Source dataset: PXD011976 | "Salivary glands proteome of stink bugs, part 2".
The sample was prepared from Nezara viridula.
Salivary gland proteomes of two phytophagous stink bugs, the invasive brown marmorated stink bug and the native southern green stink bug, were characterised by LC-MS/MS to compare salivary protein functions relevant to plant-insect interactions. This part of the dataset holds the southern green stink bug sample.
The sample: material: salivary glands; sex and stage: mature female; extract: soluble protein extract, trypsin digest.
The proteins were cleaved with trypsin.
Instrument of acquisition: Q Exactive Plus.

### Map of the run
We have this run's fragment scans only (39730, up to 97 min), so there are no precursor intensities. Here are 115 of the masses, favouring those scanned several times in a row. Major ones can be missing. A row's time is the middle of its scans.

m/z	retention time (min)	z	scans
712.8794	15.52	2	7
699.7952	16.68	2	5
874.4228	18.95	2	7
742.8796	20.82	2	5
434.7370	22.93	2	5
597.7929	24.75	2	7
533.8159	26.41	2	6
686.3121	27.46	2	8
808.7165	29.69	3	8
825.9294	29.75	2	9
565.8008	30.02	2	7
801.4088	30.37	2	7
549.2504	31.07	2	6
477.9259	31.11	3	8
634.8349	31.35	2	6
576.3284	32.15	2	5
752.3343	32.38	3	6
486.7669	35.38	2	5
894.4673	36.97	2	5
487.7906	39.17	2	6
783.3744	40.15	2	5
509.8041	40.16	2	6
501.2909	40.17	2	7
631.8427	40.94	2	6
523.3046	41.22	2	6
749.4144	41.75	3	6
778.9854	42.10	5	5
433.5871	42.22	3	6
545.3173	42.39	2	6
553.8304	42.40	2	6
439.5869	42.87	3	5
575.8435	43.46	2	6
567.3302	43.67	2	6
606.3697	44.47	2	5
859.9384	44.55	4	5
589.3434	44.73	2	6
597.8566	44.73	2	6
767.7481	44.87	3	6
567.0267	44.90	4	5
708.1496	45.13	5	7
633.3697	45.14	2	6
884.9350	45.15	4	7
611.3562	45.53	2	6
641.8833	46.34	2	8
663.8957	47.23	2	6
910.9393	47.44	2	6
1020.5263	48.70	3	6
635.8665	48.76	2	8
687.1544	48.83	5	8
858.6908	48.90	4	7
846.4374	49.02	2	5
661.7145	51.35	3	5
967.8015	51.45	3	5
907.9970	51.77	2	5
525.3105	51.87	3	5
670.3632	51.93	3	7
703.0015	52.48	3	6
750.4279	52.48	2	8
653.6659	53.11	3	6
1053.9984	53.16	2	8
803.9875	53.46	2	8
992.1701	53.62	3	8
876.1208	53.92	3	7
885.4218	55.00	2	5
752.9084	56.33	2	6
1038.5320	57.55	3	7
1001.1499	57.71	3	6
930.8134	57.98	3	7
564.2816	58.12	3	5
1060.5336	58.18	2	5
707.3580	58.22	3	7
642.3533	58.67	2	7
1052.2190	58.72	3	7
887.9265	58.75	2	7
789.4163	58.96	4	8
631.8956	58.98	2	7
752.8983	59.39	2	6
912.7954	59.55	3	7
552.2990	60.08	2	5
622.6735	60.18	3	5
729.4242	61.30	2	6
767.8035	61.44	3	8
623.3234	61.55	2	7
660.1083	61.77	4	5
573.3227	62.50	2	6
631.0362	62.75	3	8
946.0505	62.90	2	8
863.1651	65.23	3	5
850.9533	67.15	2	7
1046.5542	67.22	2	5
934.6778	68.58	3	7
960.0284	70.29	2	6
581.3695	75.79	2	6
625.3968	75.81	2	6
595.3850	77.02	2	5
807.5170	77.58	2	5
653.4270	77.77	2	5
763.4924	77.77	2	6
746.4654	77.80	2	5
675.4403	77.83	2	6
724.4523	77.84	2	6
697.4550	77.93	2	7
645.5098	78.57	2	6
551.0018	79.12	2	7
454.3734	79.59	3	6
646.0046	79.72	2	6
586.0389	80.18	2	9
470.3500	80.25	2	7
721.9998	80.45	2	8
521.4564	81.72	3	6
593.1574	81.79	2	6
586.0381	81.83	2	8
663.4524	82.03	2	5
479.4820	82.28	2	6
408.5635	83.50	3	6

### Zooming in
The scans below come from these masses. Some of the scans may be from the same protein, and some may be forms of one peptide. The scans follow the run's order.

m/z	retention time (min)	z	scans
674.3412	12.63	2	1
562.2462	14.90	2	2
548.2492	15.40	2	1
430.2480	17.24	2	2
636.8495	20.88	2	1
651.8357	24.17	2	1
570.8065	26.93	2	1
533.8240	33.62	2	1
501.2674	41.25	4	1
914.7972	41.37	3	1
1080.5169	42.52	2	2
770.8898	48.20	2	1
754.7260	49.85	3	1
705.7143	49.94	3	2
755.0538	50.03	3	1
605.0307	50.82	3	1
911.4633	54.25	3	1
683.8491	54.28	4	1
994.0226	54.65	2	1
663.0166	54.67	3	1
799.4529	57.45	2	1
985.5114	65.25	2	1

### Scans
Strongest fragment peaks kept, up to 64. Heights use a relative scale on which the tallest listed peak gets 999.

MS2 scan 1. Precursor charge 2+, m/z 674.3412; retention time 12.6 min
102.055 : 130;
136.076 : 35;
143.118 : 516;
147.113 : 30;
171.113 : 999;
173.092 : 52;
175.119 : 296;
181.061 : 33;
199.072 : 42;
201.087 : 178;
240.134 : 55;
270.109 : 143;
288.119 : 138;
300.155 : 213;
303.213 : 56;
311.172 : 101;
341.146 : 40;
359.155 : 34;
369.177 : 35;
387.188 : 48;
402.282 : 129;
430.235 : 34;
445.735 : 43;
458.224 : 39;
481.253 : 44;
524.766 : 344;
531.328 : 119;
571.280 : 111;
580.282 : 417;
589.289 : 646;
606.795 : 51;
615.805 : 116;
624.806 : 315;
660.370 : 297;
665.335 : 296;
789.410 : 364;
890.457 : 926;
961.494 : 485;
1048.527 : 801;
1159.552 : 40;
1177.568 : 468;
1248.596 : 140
Fragment matches:
175.119 y1
303.213 y2
402.282 y3
531.328 y4
660.370 y5
789.410 y6
890.457 y7
445.735 y7²⁺
961.494 y8
481.253 y8²⁺
1048.527 y9
524.766 y9²⁺
1177.568 y10
589.289 y10²⁺
1248.596 y11
624.806 y11²⁺
171.113 b2
300.155 b3
387.188 b4
458.224 b5
1159.552 y10-H2O
580.282 y10-H2O²⁺
615.805 y11-H2O²⁺
369.177 b4-H2O
143.118 a2
665.335 parent-H2O²⁺
173.092 int(AT)
201.087 int(AE)
270.109 int(AES-H2O)
288.119 int(AES)
359.155 int(AESA)
102.055 imm E
Ranked matches:
#1 VAESATEEEVKR (confidence 0.99)
Source protein: ATP-binding cassette sub-family E member 1 (NEZAVI_LOCUS3029, A0A9P0EBN7)

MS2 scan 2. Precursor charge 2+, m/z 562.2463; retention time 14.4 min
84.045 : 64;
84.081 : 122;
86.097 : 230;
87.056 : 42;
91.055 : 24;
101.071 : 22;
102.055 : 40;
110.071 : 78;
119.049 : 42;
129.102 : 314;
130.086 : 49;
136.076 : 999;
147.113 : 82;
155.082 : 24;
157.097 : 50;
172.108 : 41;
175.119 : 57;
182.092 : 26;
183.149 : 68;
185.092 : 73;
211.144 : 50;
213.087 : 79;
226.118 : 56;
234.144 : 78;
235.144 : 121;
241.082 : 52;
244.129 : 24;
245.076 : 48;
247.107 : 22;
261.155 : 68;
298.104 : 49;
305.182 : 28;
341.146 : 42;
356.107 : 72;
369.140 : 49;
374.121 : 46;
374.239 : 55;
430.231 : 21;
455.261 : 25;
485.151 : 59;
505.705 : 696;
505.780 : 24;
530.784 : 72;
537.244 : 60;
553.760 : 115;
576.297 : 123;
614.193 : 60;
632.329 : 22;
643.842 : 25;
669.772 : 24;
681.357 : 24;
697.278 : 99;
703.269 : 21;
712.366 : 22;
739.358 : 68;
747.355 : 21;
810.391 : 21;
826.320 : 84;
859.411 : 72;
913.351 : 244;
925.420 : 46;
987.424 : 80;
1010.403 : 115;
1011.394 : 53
Fragment matches:
175.119 y1
537.244 y5
697.278 y6
826.320 y7
913.351 y8
1010.403 y9
505.705 y9²⁺
211.144 b2
183.149 a2
84.045 imm E-H2O
86.097 imm L/I
102.055 imm E
Ranked matches:
#1 IPSEC[+57.0215]SSGMR (confidence 0.99)
Source protein: WD repeat-containing protein 7 (NEZAVI_LOCUS497, A0A9P0E2V3)

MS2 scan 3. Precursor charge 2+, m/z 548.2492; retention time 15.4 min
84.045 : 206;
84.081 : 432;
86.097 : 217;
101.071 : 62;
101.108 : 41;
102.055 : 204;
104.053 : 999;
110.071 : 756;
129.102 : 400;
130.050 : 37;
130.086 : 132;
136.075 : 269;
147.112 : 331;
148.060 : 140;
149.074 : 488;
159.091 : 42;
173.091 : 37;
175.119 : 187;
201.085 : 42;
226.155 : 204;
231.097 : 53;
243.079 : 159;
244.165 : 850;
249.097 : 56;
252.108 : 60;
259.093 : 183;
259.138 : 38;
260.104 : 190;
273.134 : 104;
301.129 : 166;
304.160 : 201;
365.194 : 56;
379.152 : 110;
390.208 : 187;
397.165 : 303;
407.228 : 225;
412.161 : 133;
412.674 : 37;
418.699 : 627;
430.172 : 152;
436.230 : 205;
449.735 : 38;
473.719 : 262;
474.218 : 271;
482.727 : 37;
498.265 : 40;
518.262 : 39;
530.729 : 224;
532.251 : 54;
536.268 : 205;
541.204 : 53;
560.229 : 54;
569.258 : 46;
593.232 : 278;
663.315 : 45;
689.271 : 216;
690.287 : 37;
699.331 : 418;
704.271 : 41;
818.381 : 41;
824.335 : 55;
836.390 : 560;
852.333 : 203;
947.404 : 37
Fragment matches:
147.112 y1
244.165 y2
407.228 y3
536.268 y4
699.331 y5
836.390 y6
418.699 y6²⁺
482.727 y7²⁺
260.104 b2
397.165 b3
560.229 b4
689.271 b5
852.333 b6
129.102 y1-H2O
130.086 y1-NH3
226.155 y2-H2O
518.262 y4-H2O
818.381 y6-H2O
473.719 y7-H2O²⁺
474.218 y7-NH3²⁺
243.079 b2-NH3
379.152 b3-H2O
824.335 a6
273.134 int(HY-CO)
301.129 int(HY)
412.161 int(HYE-H2O)
430.172 int(HYE)
593.232 int(HYEY)
84.045 imm E-H2O
84.081 imm K-NH3
101.071 imm Q
101.108 imm K
102.055 imm E
104.053 imm M
110.071 imm H
136.075 imm Y
Ranked matches:
#1 MQHYEYPK (confidence 0.99)
Source protein: ATP-binding cassette sub-family E member 1 (NEZAVI_LOCUS3029, A0A9P0EBN7)

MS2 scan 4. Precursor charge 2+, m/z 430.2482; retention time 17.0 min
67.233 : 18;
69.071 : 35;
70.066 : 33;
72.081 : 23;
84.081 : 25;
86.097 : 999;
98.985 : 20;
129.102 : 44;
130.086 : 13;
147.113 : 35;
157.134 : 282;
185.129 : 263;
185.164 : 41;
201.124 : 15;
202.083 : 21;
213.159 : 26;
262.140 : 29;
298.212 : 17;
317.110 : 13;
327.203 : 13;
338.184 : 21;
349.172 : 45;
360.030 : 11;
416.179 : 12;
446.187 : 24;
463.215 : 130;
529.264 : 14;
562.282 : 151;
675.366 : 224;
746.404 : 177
Fragment matches:
147.113 y1
262.140 y2
349.172 y3
463.215 y4
562.282 y5
675.366 y6
338.184 y6²⁺
746.404 y7
185.129 b2
298.212 b3
129.102 y1-H2O
130.086 y1-NH3
446.187 y4-NH3
157.134 a2
185.164 int(IV-CO)
202.083 int(NS)
213.159 int(IV)
317.110 int(NSD)
327.203 int(IVN)
416.179 int(VNSD)
72.081 imm V
84.081 imm K-NH3
86.097 imm L/I
Ranked matches:
#1 IAIVNSDK (confidence 0.99)
Source protein: ATP-binding cassette sub-family E member 1 (NEZAVI_LOCUS3029, A0A9P0EBN7)

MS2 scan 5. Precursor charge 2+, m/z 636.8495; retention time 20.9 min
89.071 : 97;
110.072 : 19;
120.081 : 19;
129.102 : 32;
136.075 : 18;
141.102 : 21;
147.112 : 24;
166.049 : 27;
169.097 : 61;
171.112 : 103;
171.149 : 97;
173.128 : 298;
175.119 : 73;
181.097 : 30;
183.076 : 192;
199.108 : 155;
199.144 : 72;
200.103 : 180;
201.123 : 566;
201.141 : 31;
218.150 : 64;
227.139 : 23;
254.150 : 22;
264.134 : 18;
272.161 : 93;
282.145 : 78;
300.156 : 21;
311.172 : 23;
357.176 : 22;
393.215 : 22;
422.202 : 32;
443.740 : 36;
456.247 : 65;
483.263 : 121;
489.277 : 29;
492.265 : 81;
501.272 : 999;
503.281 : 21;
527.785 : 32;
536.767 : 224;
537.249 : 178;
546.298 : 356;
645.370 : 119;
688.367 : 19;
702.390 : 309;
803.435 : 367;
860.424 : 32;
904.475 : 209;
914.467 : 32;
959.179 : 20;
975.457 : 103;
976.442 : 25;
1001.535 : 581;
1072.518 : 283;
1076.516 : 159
Fragment matches:
175.119 y1
489.277 y5
546.298 y6
645.370 y7
702.390 y8
803.435 y9
904.475 y10
1001.535 y11
501.272 y11²⁺
201.123 b2
272.161 b3
393.215 y9-H2O²⁺
443.740 y10-H2O²⁺
492.265 y11-H2O²⁺
527.785 y12-H2O²⁺
254.150 b3-H2O
173.128 a2
141.102 int(AP-CO)
169.097 int(AP)
171.112 int(VA)
181.097 int(PT-H2O)
199.108 int(PT)
282.145 int(PTT-H2O)
300.156 int(PTT)
357.176 int(PTTG)
456.247 int(PTTGV)
Ranked matches:
#1 SLAPTTGVGGSVAR (confidence 0.99)
Source protein: MAP/microtubule affinity-regulating kinase 3 (NEZAVI_LOCUS6404, A0A9P0MI90)

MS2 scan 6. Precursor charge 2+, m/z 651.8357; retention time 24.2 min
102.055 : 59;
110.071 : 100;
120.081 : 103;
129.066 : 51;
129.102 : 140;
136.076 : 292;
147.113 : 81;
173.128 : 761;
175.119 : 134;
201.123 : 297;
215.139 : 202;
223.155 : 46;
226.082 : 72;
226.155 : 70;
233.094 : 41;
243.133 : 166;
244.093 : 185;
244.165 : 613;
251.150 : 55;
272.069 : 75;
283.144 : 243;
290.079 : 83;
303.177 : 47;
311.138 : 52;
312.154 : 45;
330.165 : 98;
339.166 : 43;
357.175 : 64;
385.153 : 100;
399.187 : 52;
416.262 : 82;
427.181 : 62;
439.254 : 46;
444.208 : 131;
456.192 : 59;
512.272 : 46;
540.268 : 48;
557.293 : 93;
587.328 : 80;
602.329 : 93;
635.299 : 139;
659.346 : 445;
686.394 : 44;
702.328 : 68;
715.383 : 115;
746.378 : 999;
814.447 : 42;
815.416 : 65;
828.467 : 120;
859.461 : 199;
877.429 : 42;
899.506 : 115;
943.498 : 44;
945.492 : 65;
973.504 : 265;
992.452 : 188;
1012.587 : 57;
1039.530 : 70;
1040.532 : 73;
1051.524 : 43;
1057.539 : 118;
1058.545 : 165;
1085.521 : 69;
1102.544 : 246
Fragment matches:
175.119 y1
303.177 y2
416.262 y3
602.329 y5
659.346 y6
746.378 y7
859.461 y8
973.504 y9
1102.544 y10
201.123 b2
330.165 b3
444.208 b4
557.293 b5
1085.521 y10-NH3
312.154 b3-H2O
427.181 b4-NH3
540.268 b5-NH3
173.128 a2
215.139 int(IE-CO)
226.082 int(EN-H2O)
243.133 int(IE)
244.093 int(EN)
339.166 int(IEN-H2O)
357.175 int(IEN)
102.055 imm E
Ranked matches:
#1 SIENLSGGELQR (confidence 0.99)
Source protein: ATP-binding cassette sub-family E member 1 (NEZAVI_LOCUS3029, A0A9P0EBN7)

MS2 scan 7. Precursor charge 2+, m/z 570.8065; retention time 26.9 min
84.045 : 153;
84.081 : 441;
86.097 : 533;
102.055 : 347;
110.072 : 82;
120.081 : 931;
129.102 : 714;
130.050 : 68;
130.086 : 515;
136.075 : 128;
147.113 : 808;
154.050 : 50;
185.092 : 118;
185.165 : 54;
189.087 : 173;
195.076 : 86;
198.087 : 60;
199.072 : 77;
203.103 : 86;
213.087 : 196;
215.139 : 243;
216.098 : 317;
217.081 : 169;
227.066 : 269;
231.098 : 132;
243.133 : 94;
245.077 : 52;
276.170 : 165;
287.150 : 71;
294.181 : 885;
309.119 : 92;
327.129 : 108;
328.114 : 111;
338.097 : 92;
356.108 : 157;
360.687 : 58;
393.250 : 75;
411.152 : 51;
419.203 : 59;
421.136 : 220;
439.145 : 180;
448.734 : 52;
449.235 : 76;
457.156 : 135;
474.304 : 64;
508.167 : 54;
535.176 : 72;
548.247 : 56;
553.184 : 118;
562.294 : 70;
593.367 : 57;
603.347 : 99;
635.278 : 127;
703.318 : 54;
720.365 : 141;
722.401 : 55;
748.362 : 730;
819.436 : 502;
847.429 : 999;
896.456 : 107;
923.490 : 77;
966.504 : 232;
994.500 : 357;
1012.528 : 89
Fragment matches:
147.113 y1
294.181 y2
393.250 y3
593.367 y5
419.203 b3
548.247 b4
635.278 b5
748.362 b6
847.429 b7
994.500 b8
129.102 y1-H2O
130.086 y1-NH3
276.170 y2-H2O
287.150 b2-NH3
720.365 a6
819.436 a7
966.504 a8
562.294 parent-NH3²⁺
189.087 int(ES-CO)
199.072 int(ES-H2O)
217.081 int(ES)
227.066 int(DE-H2O)
245.077 int(DE)
84.045 imm E-H2O
84.081 imm K-NH3
86.097 imm L/I
102.055 imm E
120.081 imm F
Ranked matches:
#1 FRDESLVFK (confidence 0.99)
Source protein: ATP-binding cassette sub-family E member 1 (NEZAVI_LOCUS3029, A0A9P0EBN7)

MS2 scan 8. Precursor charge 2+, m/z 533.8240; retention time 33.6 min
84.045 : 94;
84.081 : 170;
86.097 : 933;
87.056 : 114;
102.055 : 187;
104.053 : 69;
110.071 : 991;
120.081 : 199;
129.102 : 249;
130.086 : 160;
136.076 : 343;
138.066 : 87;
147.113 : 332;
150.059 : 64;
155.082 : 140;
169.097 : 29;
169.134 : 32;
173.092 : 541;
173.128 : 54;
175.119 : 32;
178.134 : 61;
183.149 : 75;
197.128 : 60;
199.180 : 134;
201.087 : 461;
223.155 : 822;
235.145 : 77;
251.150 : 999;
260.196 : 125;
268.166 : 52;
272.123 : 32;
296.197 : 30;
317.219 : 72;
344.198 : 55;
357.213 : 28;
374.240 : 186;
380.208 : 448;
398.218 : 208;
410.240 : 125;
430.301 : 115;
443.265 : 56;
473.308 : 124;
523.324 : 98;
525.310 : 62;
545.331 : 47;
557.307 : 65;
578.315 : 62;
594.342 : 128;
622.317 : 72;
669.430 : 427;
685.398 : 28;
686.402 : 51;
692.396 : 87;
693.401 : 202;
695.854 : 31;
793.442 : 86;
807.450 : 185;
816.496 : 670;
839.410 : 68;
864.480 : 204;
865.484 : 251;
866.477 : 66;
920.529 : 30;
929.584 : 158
Fragment matches:
147.113 y1
260.196 y2
374.240 y3
473.308 y4
669.430 y6
816.496 y7
929.584 y8
251.150 b2
398.218 b3
594.342 b5
693.401 b6
807.450 b7
920.529 b8
129.102 y1-H2O
130.086 y1-NH3
357.213 y3-NH3
380.208 b3-H2O
223.155 a2
525.310 parent-NH3²⁺
169.134 int(PV-CO)
197.128 int(PV)
296.197 int(PVV)
344.198 int(FPV)
410.240 int(PVVN)
443.265 int(FPVV)
523.324 int(PVVNI)
84.081 imm K-NH3
86.097 imm L/I
87.056 imm N
110.071 imm H
120.081 imm F
Ranked matches:
#1 HLFPVVNIK (confidence 0.99)
Source protein: WD repeat-containing protein 7 (NEZAVI_LOCUS497, A0A9P0E2V3)

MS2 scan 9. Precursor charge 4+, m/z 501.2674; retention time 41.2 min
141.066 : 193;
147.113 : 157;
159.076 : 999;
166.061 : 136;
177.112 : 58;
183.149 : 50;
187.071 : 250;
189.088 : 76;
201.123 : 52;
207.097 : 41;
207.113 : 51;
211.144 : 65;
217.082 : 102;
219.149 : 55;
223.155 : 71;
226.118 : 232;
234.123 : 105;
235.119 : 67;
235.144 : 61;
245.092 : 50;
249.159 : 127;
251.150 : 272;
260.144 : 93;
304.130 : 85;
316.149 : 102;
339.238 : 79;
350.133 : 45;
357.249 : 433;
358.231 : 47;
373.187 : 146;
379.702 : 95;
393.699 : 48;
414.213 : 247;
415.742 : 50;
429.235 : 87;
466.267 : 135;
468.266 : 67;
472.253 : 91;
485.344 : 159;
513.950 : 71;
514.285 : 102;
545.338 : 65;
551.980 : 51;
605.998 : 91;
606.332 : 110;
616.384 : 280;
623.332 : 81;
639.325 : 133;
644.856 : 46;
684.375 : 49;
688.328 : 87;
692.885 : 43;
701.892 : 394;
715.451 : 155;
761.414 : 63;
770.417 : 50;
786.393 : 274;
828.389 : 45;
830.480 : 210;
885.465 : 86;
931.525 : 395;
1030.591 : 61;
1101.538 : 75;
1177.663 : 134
Fragment matches:
147.113 y1
357.249 y3
485.344 y4
616.384 y5
715.451 y6
358.231 y6²⁺
830.480 y7
415.742 y7²⁺
931.525 y8
466.267 y8²⁺
1030.591 y9
1177.663 y10
701.892 y12²⁺
468.266 y12³⁺
770.417 y13²⁺
513.950 y13³⁺
605.998 y15³⁺
187.071 b2
350.133 b3
339.238 y3-H2O
644.856 y11-NH3²⁺
692.885 y12-H2O²⁺
761.414 y13-H2O²⁺
159.076 a2
183.149 int(PL-CO)
189.088 int(TD-CO)
201.123 int(VT)
211.144 int(PL)
217.082 int(TD)
223.155 int(IH-CO)
226.118 int(PQ)
235.119 int(HP)
251.150 int(IH)
260.144 int(MK)
316.149 int(VTD)
373.187 int(PQF)
414.213 int(YIH)
472.253 int(PQFV)
688.328 int(PQFVTD)
514.285 y13³⁺ isotope
606.332 y15³⁺ isotope
Ranked matches:
#1 DAYIHPQFVTDVMKPLK (confidence 0.99)
Source protein: ATP-binding cassette sub-family E member 1 (NEZAVI_LOCUS3029, A0A9P0EBN7)

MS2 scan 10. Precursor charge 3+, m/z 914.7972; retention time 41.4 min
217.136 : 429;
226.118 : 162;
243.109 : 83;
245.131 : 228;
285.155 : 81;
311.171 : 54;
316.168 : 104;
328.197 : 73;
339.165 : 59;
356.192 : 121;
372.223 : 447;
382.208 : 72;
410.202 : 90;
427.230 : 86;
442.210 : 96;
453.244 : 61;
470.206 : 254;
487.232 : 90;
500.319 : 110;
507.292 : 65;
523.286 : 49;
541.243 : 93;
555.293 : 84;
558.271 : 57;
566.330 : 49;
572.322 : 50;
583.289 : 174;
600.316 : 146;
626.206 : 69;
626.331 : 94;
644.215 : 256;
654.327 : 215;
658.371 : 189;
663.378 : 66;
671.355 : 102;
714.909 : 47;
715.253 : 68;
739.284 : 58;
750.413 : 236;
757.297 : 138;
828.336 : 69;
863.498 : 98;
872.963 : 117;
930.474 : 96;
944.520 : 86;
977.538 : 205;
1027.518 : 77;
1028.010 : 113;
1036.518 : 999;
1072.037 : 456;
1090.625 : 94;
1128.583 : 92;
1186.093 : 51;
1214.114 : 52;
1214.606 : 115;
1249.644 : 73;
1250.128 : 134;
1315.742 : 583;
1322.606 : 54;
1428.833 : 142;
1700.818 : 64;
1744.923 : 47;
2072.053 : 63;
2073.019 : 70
Fragment matches:
372.223 y3
500.319 y4
663.378 y5
750.413 y6
863.498 y7
977.538 y8
1090.625 y9
1315.742 y11
658.371 y11²⁺
1428.833 y12
714.909 y12²⁺
1744.923 y16
872.963 y16²⁺
930.474 y17²⁺
2072.053 y19
1036.518 y19²⁺
1072.037 y20²⁺
1128.583 y21²⁺
1214.114 y23²⁺
1249.644 y24²⁺
245.131 b2
316.168 b3
487.232 b5
600.316 b6
671.355 b7
1186.093 b23²⁺
1027.518 y19-H2O²⁺
1028.010 y19-NH3²⁺
470.206 b5-NH3
583.289 b6-NH3
654.327 b7-NH3
217.136 a2
572.322 a6
226.118 int(PQ)
243.109 int(AGN)
285.155 int(GNL)
356.192 int(QLN)
453.244 int(PQLN)
566.330 int(PQLNI)
1214.606 y23²⁺ isotope
Ranked matches:
#1 MLAGNLAPDDGSGDLPQLNISYKPQK (confidence 0.99)
Source protein: ATP-binding cassette sub-family E member 1 (NEZAVI_LOCUS3029, A0A9P0EBN7)

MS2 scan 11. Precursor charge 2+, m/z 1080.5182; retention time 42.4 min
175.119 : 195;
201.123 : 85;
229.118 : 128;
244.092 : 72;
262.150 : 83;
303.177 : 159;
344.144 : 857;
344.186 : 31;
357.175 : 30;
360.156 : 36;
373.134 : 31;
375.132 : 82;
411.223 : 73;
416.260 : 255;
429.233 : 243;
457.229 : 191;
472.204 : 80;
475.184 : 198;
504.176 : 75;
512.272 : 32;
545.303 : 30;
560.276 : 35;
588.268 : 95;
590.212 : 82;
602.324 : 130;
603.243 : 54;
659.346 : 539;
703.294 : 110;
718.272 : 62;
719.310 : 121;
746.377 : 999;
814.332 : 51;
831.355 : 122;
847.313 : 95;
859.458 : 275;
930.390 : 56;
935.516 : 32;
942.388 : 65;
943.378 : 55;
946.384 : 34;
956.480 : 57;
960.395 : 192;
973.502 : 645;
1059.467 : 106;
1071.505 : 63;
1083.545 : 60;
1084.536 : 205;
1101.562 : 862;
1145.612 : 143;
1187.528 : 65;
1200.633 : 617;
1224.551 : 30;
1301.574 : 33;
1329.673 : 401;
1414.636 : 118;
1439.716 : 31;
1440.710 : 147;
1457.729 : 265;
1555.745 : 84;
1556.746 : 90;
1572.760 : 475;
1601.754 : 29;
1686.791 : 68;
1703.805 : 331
Fragment matches:
175.119 y1
303.177 y2
416.260 y3
545.303 y4
602.324 y5
659.346 y6
746.377 y7
859.458 y8
973.502 y9
1101.562 y10
1200.633 y11
1329.673 y12
1457.729 y13
1572.760 y14
1703.805 y15
229.118 b2
344.144 b3
457.229 b4
588.268 b5
703.294 b6
831.355 b7
960.395 b8
1059.467 b9
1187.528 b10
1301.574 b11
1414.636 b12
956.480 y9-NH3
1083.545 y10-H2O
1084.536 y10-NH3
1439.716 y13-H2O
1440.710 y13-NH3
1555.745 y14-NH3
814.332 b7-NH3
942.388 b8-H2O
943.378 b8-NH3
201.123 a2
429.233 a4
560.276 a5
1071.505 parent-H2O²⁺
244.092 int(DQ)
357.175 int(QEV)
360.156 int(DIM)
373.134 int(DQE)
375.132 int(MDQ)
472.204 int(DQEV)
475.184 int(DDIM)
504.176 int(MDQE)
1556.746 y14-NH3 isotope
Ranked matches:
#1 IDDIMDQEVQNLSGGELQR (confidence 0.99)
Source protein: ATP-binding cassette sub-family E member 1 (NEZAVI_LOCUS3029, A0A9P0EBN7)

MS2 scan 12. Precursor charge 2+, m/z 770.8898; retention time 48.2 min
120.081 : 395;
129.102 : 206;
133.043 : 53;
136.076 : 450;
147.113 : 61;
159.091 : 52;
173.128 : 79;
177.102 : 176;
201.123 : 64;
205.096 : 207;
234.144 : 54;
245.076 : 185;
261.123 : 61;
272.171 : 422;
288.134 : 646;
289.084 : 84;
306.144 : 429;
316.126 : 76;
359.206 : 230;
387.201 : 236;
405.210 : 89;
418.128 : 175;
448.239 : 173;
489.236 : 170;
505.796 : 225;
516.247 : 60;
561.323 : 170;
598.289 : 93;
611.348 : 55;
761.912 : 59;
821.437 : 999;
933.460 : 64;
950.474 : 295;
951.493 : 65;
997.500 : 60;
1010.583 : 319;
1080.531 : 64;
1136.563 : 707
Fragment matches:
147.113 y1
234.144 y2
448.239 y4
561.323 y5
821.437 y7
950.474 y8
1136.563 y9
205.096 b2
306.144 b3
405.210 b4
129.102 y1-H2O
933.460 y8-NH3
288.134 b3-H2O
387.201 b4-H2O
177.102 a2
173.128 int(TV-CO)
201.123 int(TV)
261.123 int(PY)
316.126 int(WE)
489.236 int(PYID)
516.247 int(TVWE)
120.081 imm F
136.076 imm Y
159.091 imm W
Ranked matches:
#1 GFTVWEPYIDVSK (confidence 0.99)
Source protein: WD repeat-containing protein 7 (NEZAVI_LOCUS497, A0A9P0E2V3)

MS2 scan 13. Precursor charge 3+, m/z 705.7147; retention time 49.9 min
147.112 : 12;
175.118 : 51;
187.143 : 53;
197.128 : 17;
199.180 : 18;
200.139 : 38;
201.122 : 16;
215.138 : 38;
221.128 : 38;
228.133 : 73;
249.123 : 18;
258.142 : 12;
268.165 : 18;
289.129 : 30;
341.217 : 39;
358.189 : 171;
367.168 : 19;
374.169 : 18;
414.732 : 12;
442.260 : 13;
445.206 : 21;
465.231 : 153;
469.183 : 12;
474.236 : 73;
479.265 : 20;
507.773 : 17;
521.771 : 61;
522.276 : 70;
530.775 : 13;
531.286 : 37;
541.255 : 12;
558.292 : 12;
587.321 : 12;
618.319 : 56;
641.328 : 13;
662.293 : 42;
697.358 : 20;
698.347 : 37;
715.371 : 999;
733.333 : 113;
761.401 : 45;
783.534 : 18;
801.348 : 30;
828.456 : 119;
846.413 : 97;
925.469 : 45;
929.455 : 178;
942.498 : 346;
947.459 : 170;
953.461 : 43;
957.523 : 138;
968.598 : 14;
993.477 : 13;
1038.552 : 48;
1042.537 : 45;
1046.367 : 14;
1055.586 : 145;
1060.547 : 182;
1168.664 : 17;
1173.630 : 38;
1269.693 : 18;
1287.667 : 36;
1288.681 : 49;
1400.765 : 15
Fragment matches:
175.118 y1
531.286 y4
618.319 y5
715.371 y6
358.189 y6²⁺
828.456 y7
414.732 y7²⁺
942.498 y8
1055.586 y9
1168.664 y10
289.129 b2
662.293 b5
733.333 b6
367.168 b6²⁺
846.413 b7
947.459 b8
474.236 b8²⁺
1060.547 b9
530.775 b9²⁺
1173.630 b10
587.321 b10²⁺
1287.667 b11
1400.765 b12
697.358 y6-H2O
698.347 y6-NH3
925.469 y8-NH3
1038.552 y9-NH3
929.455 b8-H2O
465.231 b8-H2O²⁺
1042.537 b9-H2O
521.771 b9-H2O²⁺
187.143 int(IT-CO)
197.128 int(IT-H2O)
200.139 int(IN-CO)
215.138 int(IT)
228.133 int(IN)
341.217 int(IIN)
374.169 int(PFE)
445.206 int(PFEA)
558.292 int(PFEAI)
522.276 b9-H2O²⁺ isotope
1288.681 b11 isotope
Ranked matches:
#1 KC[+57.0215]PFEAITIINLPSNLER (confidence 0.99)
Source protein: ATP-binding cassette sub-family E member 1 (NEZAVI_LOCUS3029, A0A9P0EBN7)

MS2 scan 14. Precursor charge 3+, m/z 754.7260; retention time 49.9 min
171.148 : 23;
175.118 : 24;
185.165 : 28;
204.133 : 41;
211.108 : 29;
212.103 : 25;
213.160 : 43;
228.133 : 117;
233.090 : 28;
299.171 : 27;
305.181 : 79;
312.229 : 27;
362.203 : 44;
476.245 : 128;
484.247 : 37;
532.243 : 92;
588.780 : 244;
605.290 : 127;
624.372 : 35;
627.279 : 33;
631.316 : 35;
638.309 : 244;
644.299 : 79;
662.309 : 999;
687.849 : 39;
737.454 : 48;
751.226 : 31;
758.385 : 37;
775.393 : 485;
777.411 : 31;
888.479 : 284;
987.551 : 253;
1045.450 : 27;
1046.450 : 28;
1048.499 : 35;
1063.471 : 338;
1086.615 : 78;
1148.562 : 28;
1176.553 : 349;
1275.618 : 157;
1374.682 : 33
Fragment matches:
204.133 y2
305.181 y3
362.203 y4
476.245 y5
605.290 y6
662.309 y7
775.393 y8
888.479 y9
987.551 y10
1086.615 y11
228.133 b2
299.171 b3
484.247 b5
631.316 b6
1063.471 b10
1176.553 b11
1275.618 b12
1374.682 b13
644.299 y7-H2O
211.108 b2-NH3
1045.450 b10-H2O
1046.450 b10-NH3
1148.562 a11
185.165 int(IV-CO)
213.160 int(IV)
312.229 int(IVV)
Ranked matches:
#1 VQAGQFTDSEIVVLLGENGTGK (confidence 0.99)
Source protein: ATP-binding cassette sub-family E member 1 (NEZAVI_LOCUS3029, A0A9P0EBN7)

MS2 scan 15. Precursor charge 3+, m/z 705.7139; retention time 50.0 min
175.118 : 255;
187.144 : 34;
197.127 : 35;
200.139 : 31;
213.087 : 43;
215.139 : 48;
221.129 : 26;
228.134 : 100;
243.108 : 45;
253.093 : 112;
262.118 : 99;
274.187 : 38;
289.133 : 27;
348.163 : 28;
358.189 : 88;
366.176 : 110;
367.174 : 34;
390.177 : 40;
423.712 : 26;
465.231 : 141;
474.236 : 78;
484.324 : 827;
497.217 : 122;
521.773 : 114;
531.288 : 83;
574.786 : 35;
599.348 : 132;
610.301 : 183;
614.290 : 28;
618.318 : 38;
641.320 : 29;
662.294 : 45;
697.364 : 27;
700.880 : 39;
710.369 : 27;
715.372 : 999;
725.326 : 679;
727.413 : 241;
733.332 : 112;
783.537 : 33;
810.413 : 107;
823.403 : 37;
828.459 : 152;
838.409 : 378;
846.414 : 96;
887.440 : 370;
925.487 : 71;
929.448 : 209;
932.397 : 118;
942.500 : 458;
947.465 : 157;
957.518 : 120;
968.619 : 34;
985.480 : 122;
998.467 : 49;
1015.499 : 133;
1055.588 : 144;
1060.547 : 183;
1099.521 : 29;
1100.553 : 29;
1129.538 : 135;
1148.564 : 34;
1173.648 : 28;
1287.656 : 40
The same precursor as scan 13 and at about the same time. Shared peaks include scan 13's y1, y4, y5, y6, y6²⁺, y7, y8 and y9.
Fragment matches:
175.118 y1
531.288 y4
618.318 y5
715.372 y6
358.189 y6²⁺
828.459 y7
942.500 y8
1055.588 y9
727.413 y13²⁺
289.133 b2
662.294 b5
733.332 b6
367.174 b6²⁺
846.414 b7
423.712 b7²⁺
947.465 b8
474.236 b8²⁺
1060.547 b9
1173.648 b10
1287.656 b11
700.880 b12²⁺
697.364 y6-H2O
925.487 y8-NH3
929.448 b8-H2O
465.231 b8-H2O²⁺
521.773 b9-H2O²⁺
187.144 int(IT-CO)
197.127 int(IT-H2O)
200.139 int(IN-CO)
215.139 int(IT)
228.134 int(IN)
Ranked matches:
#1 KC[+57.0215]PFEAITIINLPSNLER (confidence 0.99)
Source protein: ATP-binding cassette sub-family E member 1 (NEZAVI_LOCUS3029, A0A9P0EBN7)
Another precursor seems to contribute: HDLMIDIFNQC[+57.0215]QDPLVR, charge 3, m/z 705.34; its peaks: b2 253.093, y2 274.187, b3 366.176, y4 484.324, b4 497.217, y5 599.348, b5 610.301, b6 725.326, b7 838.409, y7 887.440, b8 985.480, y8 1015.499, b9 1099.521, y9 1129.538

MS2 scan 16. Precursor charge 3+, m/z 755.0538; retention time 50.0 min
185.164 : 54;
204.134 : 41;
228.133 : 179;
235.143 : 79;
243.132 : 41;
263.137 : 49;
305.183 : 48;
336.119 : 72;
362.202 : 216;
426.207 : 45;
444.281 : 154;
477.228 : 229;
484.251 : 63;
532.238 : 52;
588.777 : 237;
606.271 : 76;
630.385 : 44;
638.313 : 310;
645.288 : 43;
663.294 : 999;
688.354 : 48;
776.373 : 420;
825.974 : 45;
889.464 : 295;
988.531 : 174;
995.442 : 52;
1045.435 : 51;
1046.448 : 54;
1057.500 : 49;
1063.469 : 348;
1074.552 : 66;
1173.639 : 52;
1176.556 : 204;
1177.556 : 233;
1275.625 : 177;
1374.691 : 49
Against scan 14, the neutral mass is about 0.98 Da heavier. Recurring here: that scan's b5, b10, b11, b12, b13, y2, y3 and y4. Moved by the same mass: scan 14's y5 to 477.228, y6 to 606.271, y7 to 663.294, y8 to 776.373, y9 to 889.464.
Fragment matches:
204.134 y2
305.183 y3
362.202 y4
477.228 y5
606.271 y6
663.294 y7
776.373 y8
889.464 y9
988.531 y10
228.133 b2
484.251 b5
1063.469 b10
1176.556 b11
1275.625 b12
1374.691 b13
645.288 y7-H2O
1046.448 b10-NH3
243.132 int(EI)
1177.556 b11 isotope
Ranked matches:
#1 VQAGQFTDSEIVVLLGEN[+0.9840]GTGK (confidence 0.99)
Source protein: ATP-binding cassette sub-family E member 1 (NEZAVI_LOCUS3029, A0A9P0EBN7)

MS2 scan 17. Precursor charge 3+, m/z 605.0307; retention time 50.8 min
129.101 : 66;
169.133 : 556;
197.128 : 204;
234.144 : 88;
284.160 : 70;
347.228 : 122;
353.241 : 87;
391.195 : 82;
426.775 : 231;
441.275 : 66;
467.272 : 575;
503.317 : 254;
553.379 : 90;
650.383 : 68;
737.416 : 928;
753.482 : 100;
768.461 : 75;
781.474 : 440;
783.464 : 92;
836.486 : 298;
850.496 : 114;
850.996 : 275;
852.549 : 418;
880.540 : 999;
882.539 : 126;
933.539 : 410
Fragment matches:
234.144 y2
347.228 y3
503.317 y5
650.383 y6
737.416 y7
836.486 y8
933.539 y9
467.272 y9²⁺
850.496 y16²⁺
553.379 b5
781.474 b7
880.540 b8
129.101 y1-H2O
753.482 a7
852.549 a8
169.133 int(VP-CO)
197.128 int(VP)
284.160 int(PVS)
391.195 int(VSFG)
Ranked matches:
#1 LGLLRPMVPVSFGVISK (confidence 0.99)
Source protein: WD repeat-containing protein 7 (NEZAVI_LOCUS497, A0A9P0E2V3)

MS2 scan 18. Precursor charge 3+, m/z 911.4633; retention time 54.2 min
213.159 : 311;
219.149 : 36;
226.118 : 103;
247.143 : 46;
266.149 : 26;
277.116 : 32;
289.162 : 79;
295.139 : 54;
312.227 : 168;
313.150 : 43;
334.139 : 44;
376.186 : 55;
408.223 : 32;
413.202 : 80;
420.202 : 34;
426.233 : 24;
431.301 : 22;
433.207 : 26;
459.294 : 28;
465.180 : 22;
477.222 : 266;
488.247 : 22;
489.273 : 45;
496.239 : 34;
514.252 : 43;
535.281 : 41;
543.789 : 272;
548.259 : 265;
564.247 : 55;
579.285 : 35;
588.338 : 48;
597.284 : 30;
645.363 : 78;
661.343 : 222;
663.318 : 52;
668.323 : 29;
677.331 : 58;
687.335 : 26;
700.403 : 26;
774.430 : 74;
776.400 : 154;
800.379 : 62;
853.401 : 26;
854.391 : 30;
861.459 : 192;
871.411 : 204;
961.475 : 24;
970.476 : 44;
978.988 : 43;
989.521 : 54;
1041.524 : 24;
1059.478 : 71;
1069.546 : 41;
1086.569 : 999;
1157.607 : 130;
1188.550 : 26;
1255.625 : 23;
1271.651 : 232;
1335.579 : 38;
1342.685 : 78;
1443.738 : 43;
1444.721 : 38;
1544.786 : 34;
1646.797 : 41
Fragment matches:
289.162 y2
420.202 y3
477.222 y4
548.259 y5
661.343 y6
774.430 y7
861.459 y8
989.521 y9
1086.569 y10
543.789 y10²⁺
1157.607 y11
1271.651 y12
1342.685 y13
1443.738 y14
1544.786 y15
978.988 y19²⁺
213.159 b2
312.227 b3
459.294 b4
588.338 b5
645.363 b6
776.400 b7
1646.797 b16
1069.546 y10-NH3
535.281 y10-NH3²⁺
970.476 y19-NH3²⁺
431.301 a4
219.149 int(VF-CO)
226.118 int(PQ)
247.143 int(VF)
277.116 int(FE)
295.139 int(PQS-H2O)
313.150 int(PQS)
334.139 int(FEG)
376.186 int(VFE)
413.202 int(PSVE)
426.233 int(PQSL)
433.207 int(VFEG)
465.180 int(FEGM)
489.273 int(IVFE)
514.252 int(PSVET)
Ranked matches:
#1 VIVFEGMPSVETTANAPQSLLAGMNR (confidence 0.99)
Source protein: ATP-binding cassette sub-family E member 1 (NEZAVI_LOCUS3029, A0A9P0EBN7)

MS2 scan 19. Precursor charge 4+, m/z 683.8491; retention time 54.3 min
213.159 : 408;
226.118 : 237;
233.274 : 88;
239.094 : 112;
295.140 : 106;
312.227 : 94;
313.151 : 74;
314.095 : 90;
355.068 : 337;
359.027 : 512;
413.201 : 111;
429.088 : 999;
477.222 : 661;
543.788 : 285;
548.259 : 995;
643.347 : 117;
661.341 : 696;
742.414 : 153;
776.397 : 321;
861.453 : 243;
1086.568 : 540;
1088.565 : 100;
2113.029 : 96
The same neutral mass as scan 18, at another charge and at about the same time. The peaks in common include that scan's b3, b7, y4, y5, y6, y8, y10 and y10²⁺.
Fragment matches:
477.222 y4
548.259 y5
661.341 y6
861.453 y8
1086.568 y10
543.788 y10²⁺
213.159 b2
312.227 b3
776.397 b7
226.118 int(PQ)
295.140 int(PQS-H2O)
313.151 int(PQS)
413.201 int(PSVE)
Ranked matches:
#1 VIVFEGMPSVETTANAPQSLLAGMNR (confidence 0.90)
Source protein: ATP-binding cassette sub-family E member 1 (NEZAVI_LOCUS3029, A0A9P0EBN7)

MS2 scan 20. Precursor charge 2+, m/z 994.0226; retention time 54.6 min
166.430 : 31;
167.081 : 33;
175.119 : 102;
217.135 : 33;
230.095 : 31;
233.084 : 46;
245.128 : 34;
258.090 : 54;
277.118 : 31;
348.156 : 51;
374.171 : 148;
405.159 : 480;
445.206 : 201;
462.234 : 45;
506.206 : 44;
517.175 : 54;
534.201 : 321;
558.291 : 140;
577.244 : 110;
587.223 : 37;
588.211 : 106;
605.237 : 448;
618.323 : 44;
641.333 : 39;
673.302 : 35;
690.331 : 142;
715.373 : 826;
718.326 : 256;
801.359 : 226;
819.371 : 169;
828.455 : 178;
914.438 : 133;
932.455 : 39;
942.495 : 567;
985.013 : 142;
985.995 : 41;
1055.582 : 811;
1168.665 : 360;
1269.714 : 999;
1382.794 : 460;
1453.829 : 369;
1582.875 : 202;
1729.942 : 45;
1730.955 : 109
Compared with scan 15, the neutral mass is about 128.09 Da lighter. Shared peaks include scan 15's y1, y5, y6, y7, y8 and y9. Moved by the same mass: that scan's b5 to 534.201 (b4 here), b6 to 605.237 (b5 here), b7 to 718.326 (b6 here), b8 to 819.371 (b7 here), b9 to 932.455 (b8 here).
Fragment matches:
175.119 y1
618.323 y5
715.373 y6
828.455 y7
942.495 y8
1055.582 y9
1168.665 y10
1269.714 y11
1382.794 y12
1453.829 y13
1582.875 y14
1729.942 y15
258.090 b2
405.159 b3
534.201 b4
605.237 b5
718.326 b6
819.371 b7
932.455 b8
587.223 b5-H2O
801.359 b7-H2O
914.438 b8-H2O
230.095 a2
506.206 a4
577.244 a5
690.331 a6
985.013 parent-H2O²⁺
245.128 int(PF)
277.118 int(FE)
348.156 int(FEA)
374.171 int(PFE)
445.206 int(PFEA)
558.291 int(PFEAI)
Ranked matches:
#1 C[+57.0215]PFEAITIINLPSNLER (confidence 0.99)
Source protein: ATP-binding cassette sub-family E member 1 (NEZAVI_LOCUS3029, A0A9P0EBN7)

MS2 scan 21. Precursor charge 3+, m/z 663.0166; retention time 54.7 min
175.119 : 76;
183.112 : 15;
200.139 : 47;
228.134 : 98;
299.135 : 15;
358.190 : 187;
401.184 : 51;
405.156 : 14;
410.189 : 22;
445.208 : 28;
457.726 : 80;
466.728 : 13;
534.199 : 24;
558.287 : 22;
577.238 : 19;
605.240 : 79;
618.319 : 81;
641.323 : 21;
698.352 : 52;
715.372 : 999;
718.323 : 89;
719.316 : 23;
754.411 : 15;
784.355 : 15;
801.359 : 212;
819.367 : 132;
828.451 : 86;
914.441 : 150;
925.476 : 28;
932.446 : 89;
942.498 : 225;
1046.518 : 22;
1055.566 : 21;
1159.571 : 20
The same neutral mass as scan 20, in a different charge state and at about the same time. The peaks in common include scan 20's b7, b8, y1, y5, y6, y7, y8 and y9.
Fragment matches:
175.119 y1
618.319 y5
715.372 y6
358.190 y6²⁺
828.451 y7
942.498 y8
1055.566 y9
405.156 b3
534.199 b4
605.240 b5
718.323 b6
819.367 b7
932.446 b8
1159.571 b10
698.352 y6-NH3
925.476 y8-NH3
801.359 b7-H2O
914.441 b8-H2O
577.238 a5
200.139 int(IN-CO)
228.134 int(IN)
299.135 int(PSN)
445.208 int(PFEA)
558.287 int(PFEAI)
Ranked matches:
#1 C[+57.0215]PFEAITIINLPSNLER (confidence 0.98)
Source protein: ATP-binding cassette sub-family E member 1 (NEZAVI_LOCUS3029, A0A9P0EBN7)

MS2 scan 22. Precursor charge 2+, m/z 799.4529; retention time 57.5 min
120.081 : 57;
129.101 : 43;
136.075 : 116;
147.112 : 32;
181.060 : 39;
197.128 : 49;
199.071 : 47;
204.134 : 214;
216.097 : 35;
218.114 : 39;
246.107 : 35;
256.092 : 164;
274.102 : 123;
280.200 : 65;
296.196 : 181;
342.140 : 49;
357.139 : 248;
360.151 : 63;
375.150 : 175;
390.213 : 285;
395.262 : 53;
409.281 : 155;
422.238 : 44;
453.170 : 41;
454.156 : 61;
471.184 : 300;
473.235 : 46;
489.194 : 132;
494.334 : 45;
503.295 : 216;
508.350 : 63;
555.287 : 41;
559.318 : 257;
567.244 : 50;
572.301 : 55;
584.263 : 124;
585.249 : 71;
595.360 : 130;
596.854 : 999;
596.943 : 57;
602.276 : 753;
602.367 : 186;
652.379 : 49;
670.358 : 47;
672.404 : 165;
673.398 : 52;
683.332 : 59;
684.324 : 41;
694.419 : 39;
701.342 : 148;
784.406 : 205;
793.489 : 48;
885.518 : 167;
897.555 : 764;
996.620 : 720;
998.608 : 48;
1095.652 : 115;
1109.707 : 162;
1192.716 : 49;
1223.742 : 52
Fragment matches:
147.112 y1
204.134 y2
390.213 y3
503.295 y4
602.367 y5
897.555 y8
996.620 y9
1109.707 y10
1223.742 y11
274.102 b3
375.150 b4
489.194 b5
602.276 b6
701.342 b7
129.101 y1-H2O
199.071 b2-H2O
256.092 b3-H2O
357.139 b4-H2O
471.184 b5-H2O
584.263 b6-H2O
585.249 b6-NH3
683.332 b7-H2O
684.324 b7-NH3
246.107 a3
197.128 int(VP)
216.097 int(TN)
296.196 int(VVP)
360.151 int(SGTN)
395.262 int(VVPV)
409.281 int(LVVP)
595.360 int(PVVLW)
652.379 int(PVVLWG)
Ranked matches:
#1 [+42.0106]-SSGTNLVVPVVLWGK (confidence 0.99)
Source protein: WD repeat-containing protein 7 (NEZAVI_LOCUS497, A0A9P0E2V3)
Another precursor seems to contribute: QIYPPINVLPSLSR, charge 2, m/z 798.96; its peaks: y5 559.318, y6 672.404, y8 885.518, y10 1095.652

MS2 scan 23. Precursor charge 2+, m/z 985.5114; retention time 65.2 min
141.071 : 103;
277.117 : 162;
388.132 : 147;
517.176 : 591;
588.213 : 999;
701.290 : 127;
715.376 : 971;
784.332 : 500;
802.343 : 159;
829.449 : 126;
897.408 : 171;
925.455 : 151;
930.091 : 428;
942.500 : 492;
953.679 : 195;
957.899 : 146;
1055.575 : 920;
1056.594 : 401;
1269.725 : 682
Fragment matches:
715.376 y6
942.500 y8
1055.575 y9
1269.725 y11
388.132 b3
517.176 b4
588.213 b5
701.290 b6
802.343 b7
784.332 b7-H2O
897.408 b8-H2O
277.117 int(FE)
Ranked matches:
#1 C[+39.9949]PFEAITIINLPSNLER (confidence 0.40)
Source protein: ATP-binding cassette sub-family E member 1 (NEZAVI_LOCUS3029, A0A9P0EBN7), if the peptide is right

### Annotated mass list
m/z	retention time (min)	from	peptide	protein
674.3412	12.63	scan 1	VAESATEEEVKR	ATP-binding cassette sub-family E member 1 (A0A9P0EBN7)
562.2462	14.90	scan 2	IPSEC[+57.0215]SSGMR	WD repeat-containing protein 7 (A0A9P0E2V3)
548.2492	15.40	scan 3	MQHYEYPK	ATP-binding cassette sub-family E member 1 (A0A9P0EBN7)
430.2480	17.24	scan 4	IAIVNSDK	ATP-binding cassette sub-family E member 1 (A0A9P0EBN7)
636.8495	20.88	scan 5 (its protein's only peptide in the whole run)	SLAPTTGVGGSVAR	MAP/microtubule affinity-regulating kinase 3 (A0A9P0MI90) (rests on one peptide)
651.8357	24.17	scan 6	SIENLSGGELQR	ATP-binding cassette sub-family E member 1 (A0A9P0EBN7)
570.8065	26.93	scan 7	FRDESLVFK	ATP-binding cassette sub-family E member 1 (A0A9P0EBN7)
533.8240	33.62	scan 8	HLFPVVNIK	WD repeat-containing protein 7 (A0A9P0E2V3)
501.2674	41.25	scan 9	DAYIHPQFVTDVMKPLK	ATP-binding cassette sub-family E member 1 (A0A9P0EBN7)
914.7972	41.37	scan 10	MLAGNLAPDDGSGDLPQLNISYKPQK	ATP-binding cassette sub-family E member 1 (A0A9P0EBN7)
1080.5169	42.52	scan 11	IDDIMDQEVQNLSGGELQR	ATP-binding cassette sub-family E member 1 (A0A9P0EBN7)
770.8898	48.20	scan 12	GFTVWEPYIDVSK	WD repeat-containing protein 7 (A0A9P0E2V3)
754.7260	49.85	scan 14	VQAGQFTDSEIVVLLGENGTGK	ATP-binding cassette sub-family E member 1 (A0A9P0EBN7)
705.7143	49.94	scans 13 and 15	KC[+57.0215]PFEAITIINLPSNLER	ATP-binding cassette sub-family E member 1 (A0A9P0EBN7)
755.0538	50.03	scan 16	VQAGQFTDSEIVVLLGEN[+0.9840]GTGK	ATP-binding cassette sub-family E member 1 (A0A9P0EBN7)
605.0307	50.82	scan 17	LGLLRPMVPVSFGVISK	WD repeat-containing protein 7 (A0A9P0E2V3)
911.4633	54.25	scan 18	VIVFEGMPSVETTANAPQSLLAGMNR	ATP-binding cassette sub-family E member 1 (A0A9P0EBN7)
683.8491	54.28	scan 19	VIVFEGMPSVETTANAPQSLLAGMNR	ATP-binding cassette sub-family E member 1 (A0A9P0EBN7)
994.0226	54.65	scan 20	C[+57.0215]PFEAITIINLPSNLER	ATP-binding cassette sub-family E member 1 (A0A9P0EBN7)
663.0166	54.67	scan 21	C[+57.0215]PFEAITIINLPSNLER	ATP-binding cassette sub-family E member 1 (A0A9P0EBN7)
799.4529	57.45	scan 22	[+42.0106]-SSGTNLVVPVVLWGK	WD repeat-containing protein 7 (A0A9P0E2V3)
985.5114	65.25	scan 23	C[+39.9949]PFEAITIINLPSNLER (only a guess)	ATP-binding cassette sub-family E member 1 (A0A9P0EBN7), if the peptide is right

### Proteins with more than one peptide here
- Scans 1, 3, 4, 6, 7, 9, 10, 11, 13, 14, 15, 16, 18, 19, 20 and 21: 12 peptides of ATP-binding cassette sub-family E member 1 (NEZAVI_LOCUS3029, A0A9P0EBN7). These scans cover residues 16-23, 72-89, 221-232, 332-360, 372-393, 399-424, 443-478 and 541-566 of its 608 residues. Scan 23 may belong here too.
- Scans 2, 8, 12, 17 and 22: 5 peptides of WD repeat-containing protein 7 (NEZAVI_LOCUS497, A0A9P0E2V3). These scans cover residues 2-16, 555-563, 779-788, 825-841 and 1171-1183 of its 1447 residues.